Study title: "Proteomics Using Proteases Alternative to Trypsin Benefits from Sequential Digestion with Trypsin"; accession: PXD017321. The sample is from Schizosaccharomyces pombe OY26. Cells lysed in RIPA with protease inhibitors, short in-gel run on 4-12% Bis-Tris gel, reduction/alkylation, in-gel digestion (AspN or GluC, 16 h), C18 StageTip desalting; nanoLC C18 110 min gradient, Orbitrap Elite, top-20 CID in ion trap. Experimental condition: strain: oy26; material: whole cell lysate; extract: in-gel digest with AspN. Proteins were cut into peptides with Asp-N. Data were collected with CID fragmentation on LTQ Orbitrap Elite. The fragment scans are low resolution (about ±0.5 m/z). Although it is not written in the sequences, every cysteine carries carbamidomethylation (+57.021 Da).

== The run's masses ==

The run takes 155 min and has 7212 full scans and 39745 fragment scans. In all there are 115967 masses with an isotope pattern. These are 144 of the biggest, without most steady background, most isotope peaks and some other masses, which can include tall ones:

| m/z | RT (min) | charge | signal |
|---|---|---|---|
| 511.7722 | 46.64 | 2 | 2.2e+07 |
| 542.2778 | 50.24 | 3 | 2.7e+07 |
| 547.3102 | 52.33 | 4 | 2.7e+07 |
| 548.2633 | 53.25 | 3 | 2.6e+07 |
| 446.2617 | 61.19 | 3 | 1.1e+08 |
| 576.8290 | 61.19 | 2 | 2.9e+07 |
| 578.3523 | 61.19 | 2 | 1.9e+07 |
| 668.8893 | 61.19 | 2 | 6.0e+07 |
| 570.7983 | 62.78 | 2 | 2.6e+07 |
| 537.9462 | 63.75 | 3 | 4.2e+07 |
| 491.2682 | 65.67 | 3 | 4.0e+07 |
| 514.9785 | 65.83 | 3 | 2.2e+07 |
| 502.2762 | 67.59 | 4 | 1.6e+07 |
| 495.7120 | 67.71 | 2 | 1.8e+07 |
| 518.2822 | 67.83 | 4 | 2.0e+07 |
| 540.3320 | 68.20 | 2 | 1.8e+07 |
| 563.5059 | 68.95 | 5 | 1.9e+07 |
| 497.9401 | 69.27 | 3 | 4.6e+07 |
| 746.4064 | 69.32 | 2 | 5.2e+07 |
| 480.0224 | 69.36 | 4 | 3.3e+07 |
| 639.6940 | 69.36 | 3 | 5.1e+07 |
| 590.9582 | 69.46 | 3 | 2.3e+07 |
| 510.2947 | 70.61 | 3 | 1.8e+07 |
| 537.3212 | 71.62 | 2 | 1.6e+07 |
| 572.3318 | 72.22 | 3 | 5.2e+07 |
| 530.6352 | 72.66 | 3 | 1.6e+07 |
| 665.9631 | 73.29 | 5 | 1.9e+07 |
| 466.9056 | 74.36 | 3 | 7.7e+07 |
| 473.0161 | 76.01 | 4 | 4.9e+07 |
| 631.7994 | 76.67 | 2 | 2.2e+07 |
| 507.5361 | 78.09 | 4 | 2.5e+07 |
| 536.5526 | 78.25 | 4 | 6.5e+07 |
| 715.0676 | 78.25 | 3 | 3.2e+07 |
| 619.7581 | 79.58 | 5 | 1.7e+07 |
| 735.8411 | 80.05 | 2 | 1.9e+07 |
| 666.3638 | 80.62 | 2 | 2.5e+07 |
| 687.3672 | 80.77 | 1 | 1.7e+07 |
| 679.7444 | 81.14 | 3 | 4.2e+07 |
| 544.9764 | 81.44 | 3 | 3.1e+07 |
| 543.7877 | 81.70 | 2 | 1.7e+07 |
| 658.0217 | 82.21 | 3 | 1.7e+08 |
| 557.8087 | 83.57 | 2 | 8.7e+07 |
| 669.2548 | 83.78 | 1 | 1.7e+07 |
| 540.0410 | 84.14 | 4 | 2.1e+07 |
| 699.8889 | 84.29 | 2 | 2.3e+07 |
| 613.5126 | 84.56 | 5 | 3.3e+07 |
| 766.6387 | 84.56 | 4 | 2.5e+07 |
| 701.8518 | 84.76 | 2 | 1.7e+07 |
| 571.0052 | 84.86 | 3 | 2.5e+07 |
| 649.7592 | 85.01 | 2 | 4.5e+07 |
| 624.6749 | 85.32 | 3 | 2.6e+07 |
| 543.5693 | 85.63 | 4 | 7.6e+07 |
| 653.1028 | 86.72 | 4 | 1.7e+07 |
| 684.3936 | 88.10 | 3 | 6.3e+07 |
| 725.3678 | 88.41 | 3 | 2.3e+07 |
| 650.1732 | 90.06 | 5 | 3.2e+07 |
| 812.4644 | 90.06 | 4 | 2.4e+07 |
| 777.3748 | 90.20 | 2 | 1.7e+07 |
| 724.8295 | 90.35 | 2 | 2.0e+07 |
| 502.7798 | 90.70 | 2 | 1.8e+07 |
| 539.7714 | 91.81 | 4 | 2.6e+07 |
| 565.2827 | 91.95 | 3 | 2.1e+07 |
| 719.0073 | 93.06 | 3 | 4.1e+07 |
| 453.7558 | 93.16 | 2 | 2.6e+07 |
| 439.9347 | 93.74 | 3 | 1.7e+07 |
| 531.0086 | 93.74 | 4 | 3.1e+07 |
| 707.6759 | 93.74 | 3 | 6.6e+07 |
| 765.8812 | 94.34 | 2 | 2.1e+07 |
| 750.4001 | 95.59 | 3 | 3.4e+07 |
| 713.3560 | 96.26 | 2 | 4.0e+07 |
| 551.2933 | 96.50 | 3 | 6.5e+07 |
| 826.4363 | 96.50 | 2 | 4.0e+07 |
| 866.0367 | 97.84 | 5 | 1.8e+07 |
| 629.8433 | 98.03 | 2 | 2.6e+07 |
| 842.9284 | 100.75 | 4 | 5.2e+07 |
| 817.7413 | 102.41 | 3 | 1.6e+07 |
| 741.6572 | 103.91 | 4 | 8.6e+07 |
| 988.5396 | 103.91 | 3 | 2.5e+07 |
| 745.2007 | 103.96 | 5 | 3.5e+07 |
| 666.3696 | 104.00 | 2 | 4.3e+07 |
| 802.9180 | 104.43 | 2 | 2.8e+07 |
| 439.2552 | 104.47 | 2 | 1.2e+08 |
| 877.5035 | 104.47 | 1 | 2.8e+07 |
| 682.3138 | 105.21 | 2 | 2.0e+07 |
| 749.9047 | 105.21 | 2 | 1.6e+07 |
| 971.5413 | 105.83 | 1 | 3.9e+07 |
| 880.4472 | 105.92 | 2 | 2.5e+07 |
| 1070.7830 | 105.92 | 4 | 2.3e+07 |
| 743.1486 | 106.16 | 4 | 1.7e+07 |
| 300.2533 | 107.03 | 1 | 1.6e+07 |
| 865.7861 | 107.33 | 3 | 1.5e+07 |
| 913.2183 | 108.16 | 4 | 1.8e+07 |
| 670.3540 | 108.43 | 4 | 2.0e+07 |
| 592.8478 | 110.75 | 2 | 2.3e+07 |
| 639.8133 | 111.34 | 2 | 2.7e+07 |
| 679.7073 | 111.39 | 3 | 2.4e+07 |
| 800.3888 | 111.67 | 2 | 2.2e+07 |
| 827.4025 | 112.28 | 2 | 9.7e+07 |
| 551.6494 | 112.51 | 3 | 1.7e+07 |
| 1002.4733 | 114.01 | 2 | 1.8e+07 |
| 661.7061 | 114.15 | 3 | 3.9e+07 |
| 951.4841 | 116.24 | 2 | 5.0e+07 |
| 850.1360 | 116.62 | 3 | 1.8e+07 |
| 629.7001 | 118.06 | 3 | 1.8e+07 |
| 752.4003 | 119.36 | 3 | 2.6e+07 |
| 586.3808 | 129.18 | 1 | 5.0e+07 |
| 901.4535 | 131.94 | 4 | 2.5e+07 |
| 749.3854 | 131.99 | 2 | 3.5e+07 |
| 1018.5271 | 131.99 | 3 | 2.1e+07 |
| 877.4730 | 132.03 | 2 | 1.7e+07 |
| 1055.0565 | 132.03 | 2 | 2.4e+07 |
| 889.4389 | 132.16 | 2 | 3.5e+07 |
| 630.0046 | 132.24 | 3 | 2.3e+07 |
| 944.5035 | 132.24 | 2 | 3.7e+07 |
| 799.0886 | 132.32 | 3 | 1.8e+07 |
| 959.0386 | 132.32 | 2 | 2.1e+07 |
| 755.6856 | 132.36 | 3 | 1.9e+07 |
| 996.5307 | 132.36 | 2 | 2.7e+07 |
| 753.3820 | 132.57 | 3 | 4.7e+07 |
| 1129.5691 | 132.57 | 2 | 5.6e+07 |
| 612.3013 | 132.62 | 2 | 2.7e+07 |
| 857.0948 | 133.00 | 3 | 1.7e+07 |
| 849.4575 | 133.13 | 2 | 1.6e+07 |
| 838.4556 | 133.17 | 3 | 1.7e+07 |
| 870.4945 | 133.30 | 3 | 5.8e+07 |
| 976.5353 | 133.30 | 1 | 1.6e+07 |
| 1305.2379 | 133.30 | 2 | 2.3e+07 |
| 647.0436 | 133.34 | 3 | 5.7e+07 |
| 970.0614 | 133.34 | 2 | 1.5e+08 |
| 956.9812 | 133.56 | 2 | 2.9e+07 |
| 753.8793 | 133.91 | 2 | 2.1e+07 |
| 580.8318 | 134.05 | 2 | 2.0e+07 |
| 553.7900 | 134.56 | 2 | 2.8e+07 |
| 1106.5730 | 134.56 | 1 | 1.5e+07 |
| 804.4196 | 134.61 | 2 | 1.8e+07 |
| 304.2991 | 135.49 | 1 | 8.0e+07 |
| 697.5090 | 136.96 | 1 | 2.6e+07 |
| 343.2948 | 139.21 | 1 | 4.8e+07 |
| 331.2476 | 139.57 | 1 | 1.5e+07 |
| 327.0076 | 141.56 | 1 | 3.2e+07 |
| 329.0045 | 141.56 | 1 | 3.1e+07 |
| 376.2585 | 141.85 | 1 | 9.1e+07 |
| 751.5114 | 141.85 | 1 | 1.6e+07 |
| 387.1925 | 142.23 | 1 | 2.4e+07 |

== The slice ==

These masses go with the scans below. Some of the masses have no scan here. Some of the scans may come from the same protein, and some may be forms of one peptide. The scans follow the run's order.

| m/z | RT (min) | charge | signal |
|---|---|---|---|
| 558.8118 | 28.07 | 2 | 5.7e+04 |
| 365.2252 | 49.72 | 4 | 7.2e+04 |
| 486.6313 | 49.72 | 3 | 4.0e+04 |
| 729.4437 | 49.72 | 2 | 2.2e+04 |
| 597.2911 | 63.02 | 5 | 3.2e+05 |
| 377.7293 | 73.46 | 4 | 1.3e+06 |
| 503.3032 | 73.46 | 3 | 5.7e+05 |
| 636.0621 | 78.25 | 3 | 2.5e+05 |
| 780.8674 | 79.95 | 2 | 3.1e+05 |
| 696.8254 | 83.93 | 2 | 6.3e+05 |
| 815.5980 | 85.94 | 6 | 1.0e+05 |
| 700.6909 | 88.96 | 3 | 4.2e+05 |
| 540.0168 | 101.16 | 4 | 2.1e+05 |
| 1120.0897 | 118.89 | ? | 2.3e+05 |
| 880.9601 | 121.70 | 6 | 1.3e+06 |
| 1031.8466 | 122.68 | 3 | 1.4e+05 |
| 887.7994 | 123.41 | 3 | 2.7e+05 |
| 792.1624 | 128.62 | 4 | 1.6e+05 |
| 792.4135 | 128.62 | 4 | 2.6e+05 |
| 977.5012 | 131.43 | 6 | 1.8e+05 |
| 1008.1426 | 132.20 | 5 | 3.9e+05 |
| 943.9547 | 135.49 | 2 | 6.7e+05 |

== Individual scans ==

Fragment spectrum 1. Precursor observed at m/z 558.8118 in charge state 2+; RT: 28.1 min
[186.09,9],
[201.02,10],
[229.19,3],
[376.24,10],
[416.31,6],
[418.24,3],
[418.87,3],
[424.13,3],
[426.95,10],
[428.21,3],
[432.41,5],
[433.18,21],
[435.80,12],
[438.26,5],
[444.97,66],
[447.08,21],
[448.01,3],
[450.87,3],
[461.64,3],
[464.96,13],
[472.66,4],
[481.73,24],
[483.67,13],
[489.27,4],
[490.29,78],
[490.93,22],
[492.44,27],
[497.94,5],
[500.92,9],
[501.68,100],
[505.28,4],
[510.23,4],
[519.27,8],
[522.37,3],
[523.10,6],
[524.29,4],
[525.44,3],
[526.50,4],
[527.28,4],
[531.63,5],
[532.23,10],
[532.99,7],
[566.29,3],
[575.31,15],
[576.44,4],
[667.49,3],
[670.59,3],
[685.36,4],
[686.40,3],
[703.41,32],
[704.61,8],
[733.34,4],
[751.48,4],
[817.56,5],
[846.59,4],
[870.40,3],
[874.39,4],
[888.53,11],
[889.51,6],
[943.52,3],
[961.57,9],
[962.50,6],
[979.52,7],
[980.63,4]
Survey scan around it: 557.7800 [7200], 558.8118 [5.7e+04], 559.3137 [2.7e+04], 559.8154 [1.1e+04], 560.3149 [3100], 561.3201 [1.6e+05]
Interpretation: DIGKKKFGSH, probability 99%
Protein: Protein rer1 (rer1, Q10358)
Identified fragments:
201.02,a2
229.19,b2
416.31,y7^2
435.80,y8-H2O^2
444.97,y8^2
447.08,y4
448.01,y4 13C
492.44,y9-H2O^2
501.68,y9^2
575.31,y5
576.44,y5 13C
670.59,b6
685.36,y6-H2O
703.41,y6
704.61,y6 13C
817.56,b7
888.53,y8
889.51,y8 13C
943.52,b9-H2O
961.57,b9
962.50,b9 13C

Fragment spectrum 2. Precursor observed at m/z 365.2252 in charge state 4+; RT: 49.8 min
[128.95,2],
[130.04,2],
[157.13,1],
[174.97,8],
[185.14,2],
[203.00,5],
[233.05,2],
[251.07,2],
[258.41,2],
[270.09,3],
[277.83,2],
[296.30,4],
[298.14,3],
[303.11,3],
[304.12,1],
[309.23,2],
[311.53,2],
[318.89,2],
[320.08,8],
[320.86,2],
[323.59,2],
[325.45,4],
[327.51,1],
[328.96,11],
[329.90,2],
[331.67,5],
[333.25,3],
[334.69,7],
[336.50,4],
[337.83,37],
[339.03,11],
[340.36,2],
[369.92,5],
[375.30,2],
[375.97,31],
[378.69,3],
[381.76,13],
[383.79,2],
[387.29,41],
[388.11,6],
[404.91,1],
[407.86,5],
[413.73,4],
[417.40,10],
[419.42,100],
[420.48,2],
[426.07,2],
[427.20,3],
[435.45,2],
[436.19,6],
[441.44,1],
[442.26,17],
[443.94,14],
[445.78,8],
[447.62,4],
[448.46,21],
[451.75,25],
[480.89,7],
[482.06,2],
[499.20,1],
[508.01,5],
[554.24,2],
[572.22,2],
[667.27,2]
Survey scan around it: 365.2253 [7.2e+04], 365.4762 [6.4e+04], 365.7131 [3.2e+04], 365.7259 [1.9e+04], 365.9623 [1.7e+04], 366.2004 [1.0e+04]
Interpretation: DSLQKLVGSVKKR, probability 99%
Protein: AP-1 complex subunit sigma-1 (vas2, Q9P7N2)
Identified fragments:
203.00,b2
303.11,y2
328.96,y6-H2O^2 or y6-NH3^2
337.83,y6^2
381.76,y10^3
387.29,y7^2
419.42,y11^3
443.94,y8^2 or b4
448.46,y12^3
572.22,b5

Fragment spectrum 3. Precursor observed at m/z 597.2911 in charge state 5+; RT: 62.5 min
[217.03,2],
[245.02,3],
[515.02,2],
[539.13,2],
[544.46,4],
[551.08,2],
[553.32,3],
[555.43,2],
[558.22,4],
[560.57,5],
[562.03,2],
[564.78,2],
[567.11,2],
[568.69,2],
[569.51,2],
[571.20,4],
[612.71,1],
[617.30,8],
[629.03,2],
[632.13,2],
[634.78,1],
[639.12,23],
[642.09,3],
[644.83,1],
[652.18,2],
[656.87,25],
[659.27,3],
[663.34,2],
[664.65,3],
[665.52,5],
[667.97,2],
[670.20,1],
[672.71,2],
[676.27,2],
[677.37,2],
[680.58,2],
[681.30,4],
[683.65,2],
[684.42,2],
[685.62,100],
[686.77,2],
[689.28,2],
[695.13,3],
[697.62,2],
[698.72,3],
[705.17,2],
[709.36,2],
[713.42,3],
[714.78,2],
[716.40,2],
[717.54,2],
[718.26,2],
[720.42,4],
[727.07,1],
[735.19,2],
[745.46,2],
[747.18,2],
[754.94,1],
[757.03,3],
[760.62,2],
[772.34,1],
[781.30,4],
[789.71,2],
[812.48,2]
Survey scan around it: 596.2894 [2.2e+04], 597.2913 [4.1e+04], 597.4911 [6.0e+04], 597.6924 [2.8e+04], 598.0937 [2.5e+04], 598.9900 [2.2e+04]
Interpretation: unassigned

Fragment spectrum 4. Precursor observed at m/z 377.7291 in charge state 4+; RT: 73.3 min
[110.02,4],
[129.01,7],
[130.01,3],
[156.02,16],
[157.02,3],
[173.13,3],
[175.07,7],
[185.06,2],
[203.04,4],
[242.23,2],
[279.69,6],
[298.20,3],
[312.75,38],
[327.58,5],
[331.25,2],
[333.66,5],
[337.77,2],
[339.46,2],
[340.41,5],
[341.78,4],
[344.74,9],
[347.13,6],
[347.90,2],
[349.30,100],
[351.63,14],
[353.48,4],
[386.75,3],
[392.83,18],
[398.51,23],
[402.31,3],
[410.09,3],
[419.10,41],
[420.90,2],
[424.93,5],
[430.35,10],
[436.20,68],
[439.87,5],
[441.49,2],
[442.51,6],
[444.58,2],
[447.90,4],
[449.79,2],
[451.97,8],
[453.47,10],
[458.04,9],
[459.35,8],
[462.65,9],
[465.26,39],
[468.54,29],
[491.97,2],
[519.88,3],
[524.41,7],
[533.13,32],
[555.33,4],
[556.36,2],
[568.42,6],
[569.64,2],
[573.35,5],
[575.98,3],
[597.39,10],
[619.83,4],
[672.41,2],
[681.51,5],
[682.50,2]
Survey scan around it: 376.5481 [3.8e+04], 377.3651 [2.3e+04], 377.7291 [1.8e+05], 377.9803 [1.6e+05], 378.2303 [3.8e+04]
Interpretation: DSLKEVLKRALVH, probability 99%
Protein: Small ribosomal subunit protein eS12B (rps1202, O74322)
Identified fragments:
110.02,imm(H)
156.02,y1
175.07,a2
203.04,b2
312.75,y8^3
398.51,y10^3
419.10,y7^2
436.20,y11^3
465.26,y12^3
468.54,y8^2
533.13,y9^2
573.35,b5
672.41,b6

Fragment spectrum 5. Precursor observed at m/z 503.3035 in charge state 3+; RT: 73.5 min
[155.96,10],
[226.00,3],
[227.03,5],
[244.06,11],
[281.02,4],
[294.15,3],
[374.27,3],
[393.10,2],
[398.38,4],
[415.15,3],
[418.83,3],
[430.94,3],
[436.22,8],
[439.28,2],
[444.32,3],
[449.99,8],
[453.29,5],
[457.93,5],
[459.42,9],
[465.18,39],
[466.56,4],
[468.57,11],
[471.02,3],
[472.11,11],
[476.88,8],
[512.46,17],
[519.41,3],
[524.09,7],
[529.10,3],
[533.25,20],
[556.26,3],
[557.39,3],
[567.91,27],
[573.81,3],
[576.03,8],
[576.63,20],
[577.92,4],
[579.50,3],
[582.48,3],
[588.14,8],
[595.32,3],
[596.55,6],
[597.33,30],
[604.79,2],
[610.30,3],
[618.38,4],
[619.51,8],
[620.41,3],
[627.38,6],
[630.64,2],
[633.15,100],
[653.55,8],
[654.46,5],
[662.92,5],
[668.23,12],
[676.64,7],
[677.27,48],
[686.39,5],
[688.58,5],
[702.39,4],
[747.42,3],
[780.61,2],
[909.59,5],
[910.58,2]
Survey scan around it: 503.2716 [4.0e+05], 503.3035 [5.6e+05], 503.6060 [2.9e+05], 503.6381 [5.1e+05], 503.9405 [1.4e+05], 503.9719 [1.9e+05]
Same neutral mass as scan 4, at another charge and at about the same time. Recurring here: scan 4's y1, y8^2, y9^2, y11^3 and y12^3.
Interpretation: DSLKEVLKRALVH, probability 99%
Protein: Small ribosomal subunit protein eS12B (rps1202, O74322)
Identified fragments:
155.96,y1
436.22,y11^3
439.28,y4
444.32,b4
465.18,y12^3
468.57,y8^2
533.25,y9^2
595.32,y5
597.33,y10^2
627.38,b11^2
653.55,y11^2
677.27,b12^2

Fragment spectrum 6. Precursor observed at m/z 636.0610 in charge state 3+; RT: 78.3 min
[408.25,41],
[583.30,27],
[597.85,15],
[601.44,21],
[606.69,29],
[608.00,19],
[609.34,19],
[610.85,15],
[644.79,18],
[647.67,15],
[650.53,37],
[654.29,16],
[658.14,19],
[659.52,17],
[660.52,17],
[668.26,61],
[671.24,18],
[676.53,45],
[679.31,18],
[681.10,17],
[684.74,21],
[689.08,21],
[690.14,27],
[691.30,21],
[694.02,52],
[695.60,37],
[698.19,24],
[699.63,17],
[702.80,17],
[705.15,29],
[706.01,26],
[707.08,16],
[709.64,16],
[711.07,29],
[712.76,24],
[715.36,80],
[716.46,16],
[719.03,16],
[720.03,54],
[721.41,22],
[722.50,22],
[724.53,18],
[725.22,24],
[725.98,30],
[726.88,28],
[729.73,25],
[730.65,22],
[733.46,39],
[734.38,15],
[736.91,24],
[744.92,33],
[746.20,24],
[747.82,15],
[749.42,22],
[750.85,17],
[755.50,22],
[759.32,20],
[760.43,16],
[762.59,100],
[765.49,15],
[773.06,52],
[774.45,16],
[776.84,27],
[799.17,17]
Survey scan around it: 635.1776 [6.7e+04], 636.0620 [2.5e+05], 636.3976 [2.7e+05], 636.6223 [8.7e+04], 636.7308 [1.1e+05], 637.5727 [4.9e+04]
Interpretation: no peptide assigned

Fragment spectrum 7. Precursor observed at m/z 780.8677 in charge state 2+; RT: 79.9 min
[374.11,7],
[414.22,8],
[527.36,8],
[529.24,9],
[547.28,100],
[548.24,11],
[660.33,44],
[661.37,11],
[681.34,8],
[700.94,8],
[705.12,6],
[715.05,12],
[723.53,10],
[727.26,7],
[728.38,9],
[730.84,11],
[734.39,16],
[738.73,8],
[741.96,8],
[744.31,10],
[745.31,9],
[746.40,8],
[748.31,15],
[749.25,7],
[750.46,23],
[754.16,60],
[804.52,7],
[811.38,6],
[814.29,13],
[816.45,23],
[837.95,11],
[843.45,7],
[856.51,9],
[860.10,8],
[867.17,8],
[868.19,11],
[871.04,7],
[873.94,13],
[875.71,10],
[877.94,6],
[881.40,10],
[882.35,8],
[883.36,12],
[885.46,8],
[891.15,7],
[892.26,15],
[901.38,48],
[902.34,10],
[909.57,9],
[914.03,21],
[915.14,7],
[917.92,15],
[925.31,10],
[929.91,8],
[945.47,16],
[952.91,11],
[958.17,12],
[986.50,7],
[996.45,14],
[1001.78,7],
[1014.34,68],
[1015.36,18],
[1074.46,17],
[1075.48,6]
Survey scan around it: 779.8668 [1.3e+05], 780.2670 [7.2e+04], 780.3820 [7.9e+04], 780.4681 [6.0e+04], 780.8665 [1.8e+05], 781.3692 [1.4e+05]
Interpretation: DEEIEEGVLPTSKD, probability 99%
Protein: Protein rer1 (rer1, Q10358)
Identified fragments:
374.11,b3
547.28,y5
548.24,y5 13C
660.33,y6
661.37,y6 13C
723.53,y13^2
727.26,b6-H2O
745.31,b6
816.45,y8
883.36,b8-H2O
901.38,b8
902.34,b8 13C
945.47,y9
986.50,a9
996.45,b9-H2O
1014.34,b9
1015.36,b9 13C
1074.46,y10
1075.48,y10 13C

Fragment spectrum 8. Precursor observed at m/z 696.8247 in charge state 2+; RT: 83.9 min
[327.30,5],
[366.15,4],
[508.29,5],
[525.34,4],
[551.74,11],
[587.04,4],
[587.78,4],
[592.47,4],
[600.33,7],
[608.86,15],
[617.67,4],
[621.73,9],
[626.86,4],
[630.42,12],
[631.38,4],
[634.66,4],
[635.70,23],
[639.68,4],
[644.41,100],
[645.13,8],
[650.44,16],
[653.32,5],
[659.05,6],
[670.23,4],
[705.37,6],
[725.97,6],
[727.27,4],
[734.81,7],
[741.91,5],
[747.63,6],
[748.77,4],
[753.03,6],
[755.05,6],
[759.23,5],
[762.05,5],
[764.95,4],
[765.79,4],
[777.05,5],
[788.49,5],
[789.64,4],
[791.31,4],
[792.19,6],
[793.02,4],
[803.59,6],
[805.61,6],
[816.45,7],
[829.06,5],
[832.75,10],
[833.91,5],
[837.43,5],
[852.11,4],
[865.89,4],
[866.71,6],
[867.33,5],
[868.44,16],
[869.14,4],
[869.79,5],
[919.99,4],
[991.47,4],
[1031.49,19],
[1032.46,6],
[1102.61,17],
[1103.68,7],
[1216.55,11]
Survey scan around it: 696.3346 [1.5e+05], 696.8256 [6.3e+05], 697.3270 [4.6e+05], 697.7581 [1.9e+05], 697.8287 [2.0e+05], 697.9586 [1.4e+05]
Interpretation: DIHPELYYANAS, probability 99%
Protein: Methylenetetrahydrofolate reductase 1 (met9, Q10258)
Identified fragments:
366.15,b3
508.29,y5-NH3
525.34,y5
551.74,b9^2
608.86,b10^2
630.42,y11-H2O^2
644.41,b11^2
670.23,y6-H2O
705.37,b6
868.44,b7
1031.49,b8
1032.46,b8 13C
1102.61,b9
1103.68,b9 13C
1216.55,b10

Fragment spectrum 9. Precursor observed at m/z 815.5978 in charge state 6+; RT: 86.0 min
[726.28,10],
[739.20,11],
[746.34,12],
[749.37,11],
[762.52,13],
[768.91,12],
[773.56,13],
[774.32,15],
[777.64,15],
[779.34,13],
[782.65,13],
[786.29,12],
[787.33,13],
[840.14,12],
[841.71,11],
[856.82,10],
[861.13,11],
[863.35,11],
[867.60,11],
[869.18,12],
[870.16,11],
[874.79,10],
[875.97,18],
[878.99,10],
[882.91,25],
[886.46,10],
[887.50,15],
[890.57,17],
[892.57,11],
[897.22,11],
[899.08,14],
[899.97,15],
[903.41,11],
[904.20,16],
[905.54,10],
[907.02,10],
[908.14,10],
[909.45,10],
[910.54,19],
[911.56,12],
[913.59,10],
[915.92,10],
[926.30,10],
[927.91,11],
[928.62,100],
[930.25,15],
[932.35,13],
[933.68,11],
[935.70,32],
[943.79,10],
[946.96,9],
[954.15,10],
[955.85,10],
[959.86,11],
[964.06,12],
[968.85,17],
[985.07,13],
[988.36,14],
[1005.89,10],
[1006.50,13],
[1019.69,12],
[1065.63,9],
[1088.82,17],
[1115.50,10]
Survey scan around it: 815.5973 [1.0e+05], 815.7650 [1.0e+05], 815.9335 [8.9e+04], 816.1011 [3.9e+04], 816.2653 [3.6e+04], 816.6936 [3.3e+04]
Interpretation: unknown

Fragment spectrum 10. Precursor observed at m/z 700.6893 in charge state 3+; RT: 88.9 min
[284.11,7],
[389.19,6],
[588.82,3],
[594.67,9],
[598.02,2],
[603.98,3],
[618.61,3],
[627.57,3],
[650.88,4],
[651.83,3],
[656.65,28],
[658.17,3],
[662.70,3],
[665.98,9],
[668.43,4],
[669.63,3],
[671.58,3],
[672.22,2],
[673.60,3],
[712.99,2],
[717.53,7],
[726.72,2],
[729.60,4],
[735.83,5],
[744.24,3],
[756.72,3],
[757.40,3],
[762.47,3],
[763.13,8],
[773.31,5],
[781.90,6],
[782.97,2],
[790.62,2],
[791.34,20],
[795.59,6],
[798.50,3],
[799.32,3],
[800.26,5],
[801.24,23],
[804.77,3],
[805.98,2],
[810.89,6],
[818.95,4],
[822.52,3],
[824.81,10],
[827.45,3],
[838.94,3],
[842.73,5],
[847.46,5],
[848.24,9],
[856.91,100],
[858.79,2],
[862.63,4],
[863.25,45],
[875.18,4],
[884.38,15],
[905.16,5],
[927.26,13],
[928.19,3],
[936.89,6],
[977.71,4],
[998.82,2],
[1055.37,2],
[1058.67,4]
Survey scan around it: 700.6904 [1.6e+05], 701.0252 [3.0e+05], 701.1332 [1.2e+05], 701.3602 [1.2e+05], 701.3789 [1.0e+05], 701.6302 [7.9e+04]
Interpretation: DLFARYCEKKISSLPWS, probability 99%
Protein: Methylenetetrahydrofolate reductase 1 (met9, Q10258)
Identified fragments:
389.19,y3
656.65,b10^2 or y16-H2O^3
665.98,b16^3
791.34,b13-NH3^2 or b13-H2O^2
827.45,y13^2
856.91,b14^2
863.25,y14^2
1055.37,b8

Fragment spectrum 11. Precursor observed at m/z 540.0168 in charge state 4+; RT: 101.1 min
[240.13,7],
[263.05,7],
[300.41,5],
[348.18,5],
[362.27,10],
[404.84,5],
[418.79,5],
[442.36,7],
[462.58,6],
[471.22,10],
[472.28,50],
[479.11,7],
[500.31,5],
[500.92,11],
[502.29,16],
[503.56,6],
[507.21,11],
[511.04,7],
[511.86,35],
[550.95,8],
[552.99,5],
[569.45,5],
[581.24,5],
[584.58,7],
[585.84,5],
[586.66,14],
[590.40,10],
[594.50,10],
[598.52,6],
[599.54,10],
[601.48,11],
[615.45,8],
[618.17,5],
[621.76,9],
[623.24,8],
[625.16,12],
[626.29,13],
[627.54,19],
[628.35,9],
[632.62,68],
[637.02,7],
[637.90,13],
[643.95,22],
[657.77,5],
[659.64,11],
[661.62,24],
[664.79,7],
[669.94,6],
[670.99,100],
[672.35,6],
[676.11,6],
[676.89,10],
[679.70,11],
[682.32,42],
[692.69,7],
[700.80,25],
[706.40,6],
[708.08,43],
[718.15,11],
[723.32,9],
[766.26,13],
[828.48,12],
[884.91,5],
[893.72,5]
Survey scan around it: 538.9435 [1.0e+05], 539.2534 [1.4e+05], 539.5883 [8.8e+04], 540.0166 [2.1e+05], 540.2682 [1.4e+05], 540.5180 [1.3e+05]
Interpretation: none found

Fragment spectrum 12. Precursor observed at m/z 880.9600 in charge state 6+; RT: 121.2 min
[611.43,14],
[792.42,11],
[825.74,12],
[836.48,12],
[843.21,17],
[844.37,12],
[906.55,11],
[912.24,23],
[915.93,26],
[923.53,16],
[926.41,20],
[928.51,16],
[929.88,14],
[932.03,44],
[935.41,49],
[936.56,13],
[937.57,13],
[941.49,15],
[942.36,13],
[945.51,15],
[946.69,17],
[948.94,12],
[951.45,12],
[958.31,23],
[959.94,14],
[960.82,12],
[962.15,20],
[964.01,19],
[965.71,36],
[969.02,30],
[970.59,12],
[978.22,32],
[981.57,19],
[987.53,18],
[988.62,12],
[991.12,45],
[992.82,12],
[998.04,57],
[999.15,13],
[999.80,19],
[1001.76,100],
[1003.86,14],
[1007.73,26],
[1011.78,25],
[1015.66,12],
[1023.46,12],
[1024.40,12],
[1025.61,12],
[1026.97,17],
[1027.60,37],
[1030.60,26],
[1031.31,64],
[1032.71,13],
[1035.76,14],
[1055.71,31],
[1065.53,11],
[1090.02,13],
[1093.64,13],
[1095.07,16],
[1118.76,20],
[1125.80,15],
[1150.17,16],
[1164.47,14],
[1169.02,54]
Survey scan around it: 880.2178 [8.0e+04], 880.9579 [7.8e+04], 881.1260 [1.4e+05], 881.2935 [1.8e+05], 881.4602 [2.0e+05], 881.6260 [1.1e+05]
Interpretation: unassigned

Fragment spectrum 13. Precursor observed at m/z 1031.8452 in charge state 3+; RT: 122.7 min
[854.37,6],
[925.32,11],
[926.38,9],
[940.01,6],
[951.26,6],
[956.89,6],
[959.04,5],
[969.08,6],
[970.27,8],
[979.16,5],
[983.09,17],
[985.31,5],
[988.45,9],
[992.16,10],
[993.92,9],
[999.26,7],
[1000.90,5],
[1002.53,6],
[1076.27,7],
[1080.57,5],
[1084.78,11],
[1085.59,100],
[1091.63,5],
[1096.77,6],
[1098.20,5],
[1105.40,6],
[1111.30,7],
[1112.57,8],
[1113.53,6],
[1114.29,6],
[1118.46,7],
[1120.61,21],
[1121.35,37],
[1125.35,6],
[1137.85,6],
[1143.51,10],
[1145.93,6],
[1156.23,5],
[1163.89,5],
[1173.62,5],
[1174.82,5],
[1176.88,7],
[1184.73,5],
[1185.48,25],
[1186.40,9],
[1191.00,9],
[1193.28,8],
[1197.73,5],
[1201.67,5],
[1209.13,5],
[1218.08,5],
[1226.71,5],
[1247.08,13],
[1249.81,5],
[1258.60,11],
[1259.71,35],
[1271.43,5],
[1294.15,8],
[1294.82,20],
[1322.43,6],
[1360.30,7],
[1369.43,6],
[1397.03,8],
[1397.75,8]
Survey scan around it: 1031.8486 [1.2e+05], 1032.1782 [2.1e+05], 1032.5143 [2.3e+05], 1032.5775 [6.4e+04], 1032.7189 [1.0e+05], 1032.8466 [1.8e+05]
Interpretation: DLFMAFEAPSTNNAEPVKARSATDDLLGL, probability 90%
Protein: AP-1 complex subunit beta-1 (apl2, O43079)
Identified fragments:
854.37,b7
925.32,b8
988.45,b28^3
1120.61,y22^2
1185.48,y23^2
1258.60,y24^2
1259.71,y12

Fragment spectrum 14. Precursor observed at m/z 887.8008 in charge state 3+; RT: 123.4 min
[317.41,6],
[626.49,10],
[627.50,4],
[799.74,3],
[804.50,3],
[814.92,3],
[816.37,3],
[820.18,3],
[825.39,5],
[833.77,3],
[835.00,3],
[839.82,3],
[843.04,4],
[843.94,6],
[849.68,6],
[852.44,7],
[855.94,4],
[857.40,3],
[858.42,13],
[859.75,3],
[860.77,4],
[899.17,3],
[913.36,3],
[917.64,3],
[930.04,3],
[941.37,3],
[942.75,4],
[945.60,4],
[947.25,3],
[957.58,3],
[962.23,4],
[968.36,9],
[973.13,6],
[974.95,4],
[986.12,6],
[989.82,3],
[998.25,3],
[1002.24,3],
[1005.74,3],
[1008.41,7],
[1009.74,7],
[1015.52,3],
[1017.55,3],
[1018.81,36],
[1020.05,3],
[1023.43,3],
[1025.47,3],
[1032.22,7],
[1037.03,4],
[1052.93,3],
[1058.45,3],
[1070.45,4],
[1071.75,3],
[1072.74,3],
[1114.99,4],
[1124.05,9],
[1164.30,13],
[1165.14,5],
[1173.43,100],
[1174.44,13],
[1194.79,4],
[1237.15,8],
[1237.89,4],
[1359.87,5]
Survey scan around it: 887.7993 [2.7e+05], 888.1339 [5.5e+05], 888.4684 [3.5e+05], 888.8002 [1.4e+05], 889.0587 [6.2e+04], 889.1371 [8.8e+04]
Interpretation: DQEAYVKLVEALCAESQTPLVKVA, probability 90%
Protein: Small ribosomal subunit protein eS12B (rps1202, O74322)
Identified fragments:
317.41,y3
626.49,y6
627.50,y6 13C
858.42,y16^2 or b23^3
860.77,b15^2
942.75,y9
968.36,b17^2
1018.81,b18^2
1071.75,y10
1124.05,b20^2
1164.30,b21-H2O^2
1173.43,b21^2
1359.87,b12

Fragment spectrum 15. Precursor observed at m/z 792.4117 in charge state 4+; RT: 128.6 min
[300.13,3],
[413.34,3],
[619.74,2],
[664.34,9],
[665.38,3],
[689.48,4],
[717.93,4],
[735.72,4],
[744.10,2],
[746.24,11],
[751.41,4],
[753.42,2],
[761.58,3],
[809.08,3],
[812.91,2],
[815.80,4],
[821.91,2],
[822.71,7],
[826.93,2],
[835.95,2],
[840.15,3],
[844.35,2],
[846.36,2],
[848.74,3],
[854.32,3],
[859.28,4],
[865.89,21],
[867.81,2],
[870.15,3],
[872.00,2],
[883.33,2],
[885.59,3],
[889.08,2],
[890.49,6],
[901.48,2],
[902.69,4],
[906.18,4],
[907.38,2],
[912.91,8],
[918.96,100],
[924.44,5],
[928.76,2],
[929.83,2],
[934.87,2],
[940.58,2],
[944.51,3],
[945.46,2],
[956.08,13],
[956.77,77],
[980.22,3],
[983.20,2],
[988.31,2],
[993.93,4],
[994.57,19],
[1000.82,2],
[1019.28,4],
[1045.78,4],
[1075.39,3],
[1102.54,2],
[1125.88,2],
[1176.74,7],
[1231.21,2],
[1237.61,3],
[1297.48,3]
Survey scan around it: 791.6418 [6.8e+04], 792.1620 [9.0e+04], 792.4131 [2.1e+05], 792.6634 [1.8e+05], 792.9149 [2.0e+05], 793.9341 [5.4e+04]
Interpretation: DALLCEITTLASVYHKLPESFIGQGKFGA via the M+1 peak, probability 50%; else DALLCEITTLASVYHKLPESFIGQ(deam)GKFGA, probability 20%
Protein: AP-1 complex subunit beta-1 (apl2, O43079), if the peptide is right
Identified fragments (top candidate):
300.13,b3
413.34,b4
664.34,y7
665.38,y7 13C
912.91,y25-H2O^3 or y25-NH3^3
918.96,y25^3
924.44,y9
956.08,b17-H2O^2
983.20,y18^2
994.57,y10-NH3
1237.61,y12

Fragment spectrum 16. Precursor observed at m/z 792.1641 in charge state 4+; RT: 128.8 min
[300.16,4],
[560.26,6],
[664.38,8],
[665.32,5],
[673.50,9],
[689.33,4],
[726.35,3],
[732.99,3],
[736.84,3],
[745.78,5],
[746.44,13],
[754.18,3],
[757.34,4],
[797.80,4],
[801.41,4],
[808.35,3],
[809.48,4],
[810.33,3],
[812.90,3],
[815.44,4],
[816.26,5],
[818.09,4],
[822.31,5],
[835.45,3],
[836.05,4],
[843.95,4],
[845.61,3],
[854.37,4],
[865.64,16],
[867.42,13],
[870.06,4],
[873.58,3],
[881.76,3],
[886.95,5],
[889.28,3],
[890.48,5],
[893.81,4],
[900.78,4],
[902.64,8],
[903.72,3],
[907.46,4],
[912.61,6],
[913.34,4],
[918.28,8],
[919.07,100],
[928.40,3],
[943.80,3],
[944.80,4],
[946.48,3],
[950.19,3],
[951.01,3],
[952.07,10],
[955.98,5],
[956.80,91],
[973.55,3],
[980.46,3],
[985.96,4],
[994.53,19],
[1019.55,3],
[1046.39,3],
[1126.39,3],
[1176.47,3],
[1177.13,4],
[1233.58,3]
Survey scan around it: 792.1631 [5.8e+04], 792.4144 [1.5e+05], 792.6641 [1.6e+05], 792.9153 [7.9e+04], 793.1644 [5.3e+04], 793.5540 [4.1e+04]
Interpretation: DALLCEITTLASVYHKLPESFIGQGKFGA, probability 90%
Protein: AP-1 complex subunit beta-1 (apl2, O43079)
Identified fragments:
300.16,b3
664.38,y7
673.50,y19-H2O^3
815.44,b7
994.53,y10-NH3

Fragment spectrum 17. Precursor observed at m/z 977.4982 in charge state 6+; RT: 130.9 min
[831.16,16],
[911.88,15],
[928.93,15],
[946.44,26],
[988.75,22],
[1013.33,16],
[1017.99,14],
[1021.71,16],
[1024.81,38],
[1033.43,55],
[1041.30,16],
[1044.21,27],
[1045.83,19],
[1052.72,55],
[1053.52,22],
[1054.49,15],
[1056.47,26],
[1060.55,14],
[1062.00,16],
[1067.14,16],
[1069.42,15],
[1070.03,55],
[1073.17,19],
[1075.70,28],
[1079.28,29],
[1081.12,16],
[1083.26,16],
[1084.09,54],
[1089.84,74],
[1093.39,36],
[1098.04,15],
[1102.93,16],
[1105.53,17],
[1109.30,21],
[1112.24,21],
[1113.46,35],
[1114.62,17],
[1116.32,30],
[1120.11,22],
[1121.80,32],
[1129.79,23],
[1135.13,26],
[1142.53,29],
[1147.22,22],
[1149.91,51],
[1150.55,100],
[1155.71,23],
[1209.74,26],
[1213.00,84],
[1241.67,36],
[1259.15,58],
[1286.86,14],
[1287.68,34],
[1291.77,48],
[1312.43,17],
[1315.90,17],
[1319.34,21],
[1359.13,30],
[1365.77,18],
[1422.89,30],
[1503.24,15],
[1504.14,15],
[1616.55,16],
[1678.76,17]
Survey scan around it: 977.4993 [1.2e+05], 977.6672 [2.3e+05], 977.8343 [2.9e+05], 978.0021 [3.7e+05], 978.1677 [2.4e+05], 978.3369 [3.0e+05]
Interpretation: unassigned

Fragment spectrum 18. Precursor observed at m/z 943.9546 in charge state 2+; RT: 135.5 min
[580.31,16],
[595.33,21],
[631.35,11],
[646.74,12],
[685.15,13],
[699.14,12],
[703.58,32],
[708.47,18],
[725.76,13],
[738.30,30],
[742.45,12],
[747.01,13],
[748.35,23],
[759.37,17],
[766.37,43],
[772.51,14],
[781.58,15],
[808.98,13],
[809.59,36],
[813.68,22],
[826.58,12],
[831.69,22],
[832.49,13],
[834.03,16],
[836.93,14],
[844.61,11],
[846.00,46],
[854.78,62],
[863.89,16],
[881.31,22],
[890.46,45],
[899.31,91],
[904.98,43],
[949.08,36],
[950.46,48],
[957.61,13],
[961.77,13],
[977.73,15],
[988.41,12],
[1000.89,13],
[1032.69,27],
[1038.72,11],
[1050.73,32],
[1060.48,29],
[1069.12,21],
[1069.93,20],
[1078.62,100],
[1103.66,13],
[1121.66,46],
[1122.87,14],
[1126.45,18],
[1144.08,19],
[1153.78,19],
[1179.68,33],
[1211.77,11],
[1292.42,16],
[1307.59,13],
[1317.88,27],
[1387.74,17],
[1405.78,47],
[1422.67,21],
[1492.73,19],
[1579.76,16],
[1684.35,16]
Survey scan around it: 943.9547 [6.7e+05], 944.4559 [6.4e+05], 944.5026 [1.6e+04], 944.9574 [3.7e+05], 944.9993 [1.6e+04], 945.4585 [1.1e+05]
Interpretation: DYGEDSVALQTLLSSFAA, probability 99%
Protein: Small ribosomal subunit protein eS12B (rps1202, O74322)
Identified fragments:
580.31,b5
595.33,y6
708.47,y7
738.30,a7
748.35,b7-H2O
766.37,b7
809.59,y8
950.46,b9
1032.69,y10-H2O
1050.73,y10
1060.48,b10-H2O
1078.62,b10
1103.66,y11-H2O
1121.66,y11
1179.68,b11
1307.59,y13
1387.74,b13-H2O
1405.78,b13
1422.67,y14
1492.73,b14
1579.76,b15

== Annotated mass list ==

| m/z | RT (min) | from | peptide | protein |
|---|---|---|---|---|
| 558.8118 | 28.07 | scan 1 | DIGKKKFGSH | rer1 |
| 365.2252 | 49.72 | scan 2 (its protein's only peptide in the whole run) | DSLQKLVGSVKKR | vas2 (rests on one peptide) |
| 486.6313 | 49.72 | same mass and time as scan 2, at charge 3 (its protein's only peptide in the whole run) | DSLQKLVGSVKKR | vas2 (rests on one peptide) |
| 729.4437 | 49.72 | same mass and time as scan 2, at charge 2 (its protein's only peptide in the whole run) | DSLQKLVGSVKKR | vas2 (rests on one peptide) |
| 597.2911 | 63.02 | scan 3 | no label | - |
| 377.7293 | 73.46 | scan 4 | DSLKEVLKRALVH | rps1202 |
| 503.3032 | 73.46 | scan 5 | DSLKEVLKRALVH | rps1202 |
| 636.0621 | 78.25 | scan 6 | no label | - |
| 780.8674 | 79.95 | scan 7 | DEEIEEGVLPTSKD | rer1 |
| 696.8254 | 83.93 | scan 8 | DIHPELYYANAS | met9 |
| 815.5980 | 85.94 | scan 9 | no label | - |
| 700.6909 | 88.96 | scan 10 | DLFARYCEKKISSLPWS | met9 |
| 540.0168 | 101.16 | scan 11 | no label | - |
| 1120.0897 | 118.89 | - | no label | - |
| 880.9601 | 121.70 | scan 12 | no label | - |
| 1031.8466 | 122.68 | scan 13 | DLFMAFEAPSTNNAEPVKARSATDDLLGL | apl2 |
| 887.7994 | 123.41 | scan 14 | DQEAYVKLVEALCAESQTPLVKVA | rps1202 |
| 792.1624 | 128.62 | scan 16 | DALLCEITTLASVYHKLPESFIGQGKFGA | apl2 |
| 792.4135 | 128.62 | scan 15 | DALLCEITTLASVYHKLPESFIGQGKFGA via the M+1 peak (uncertain) | apl2, if the peptide is right |
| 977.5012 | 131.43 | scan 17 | no label | - |
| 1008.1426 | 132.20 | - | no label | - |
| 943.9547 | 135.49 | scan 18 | DYGEDSVALQTLLSSFAA | rps1202 |

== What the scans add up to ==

- Scans 1 and 7: 2 peptides of Protein rer1 (rer1, Q10358). These scans cover residues 90-103 and 175-184 of its 184 residues.
- Scans 4, 5, 14 and 18: 3 peptides of Small ribosomal subunit protein eS12B (rps1202, O74322). These scans cover residues 34-46, 75-98 and 131-148 of its 148 residues.
- Scans 8 and 10: 2 peptides of Methylenetetrahydrofolate reductase 1 (met9, Q10258). These scans cover residues 390-406 and 592-603 of its 603 residues.
- Scans 13 and 16: 2 peptides of AP-1 complex subunit beta-1 (apl2, O43079). These scans cover residues 564-592 and 655-683 of its 683 residues. Scan 15 may belong here too.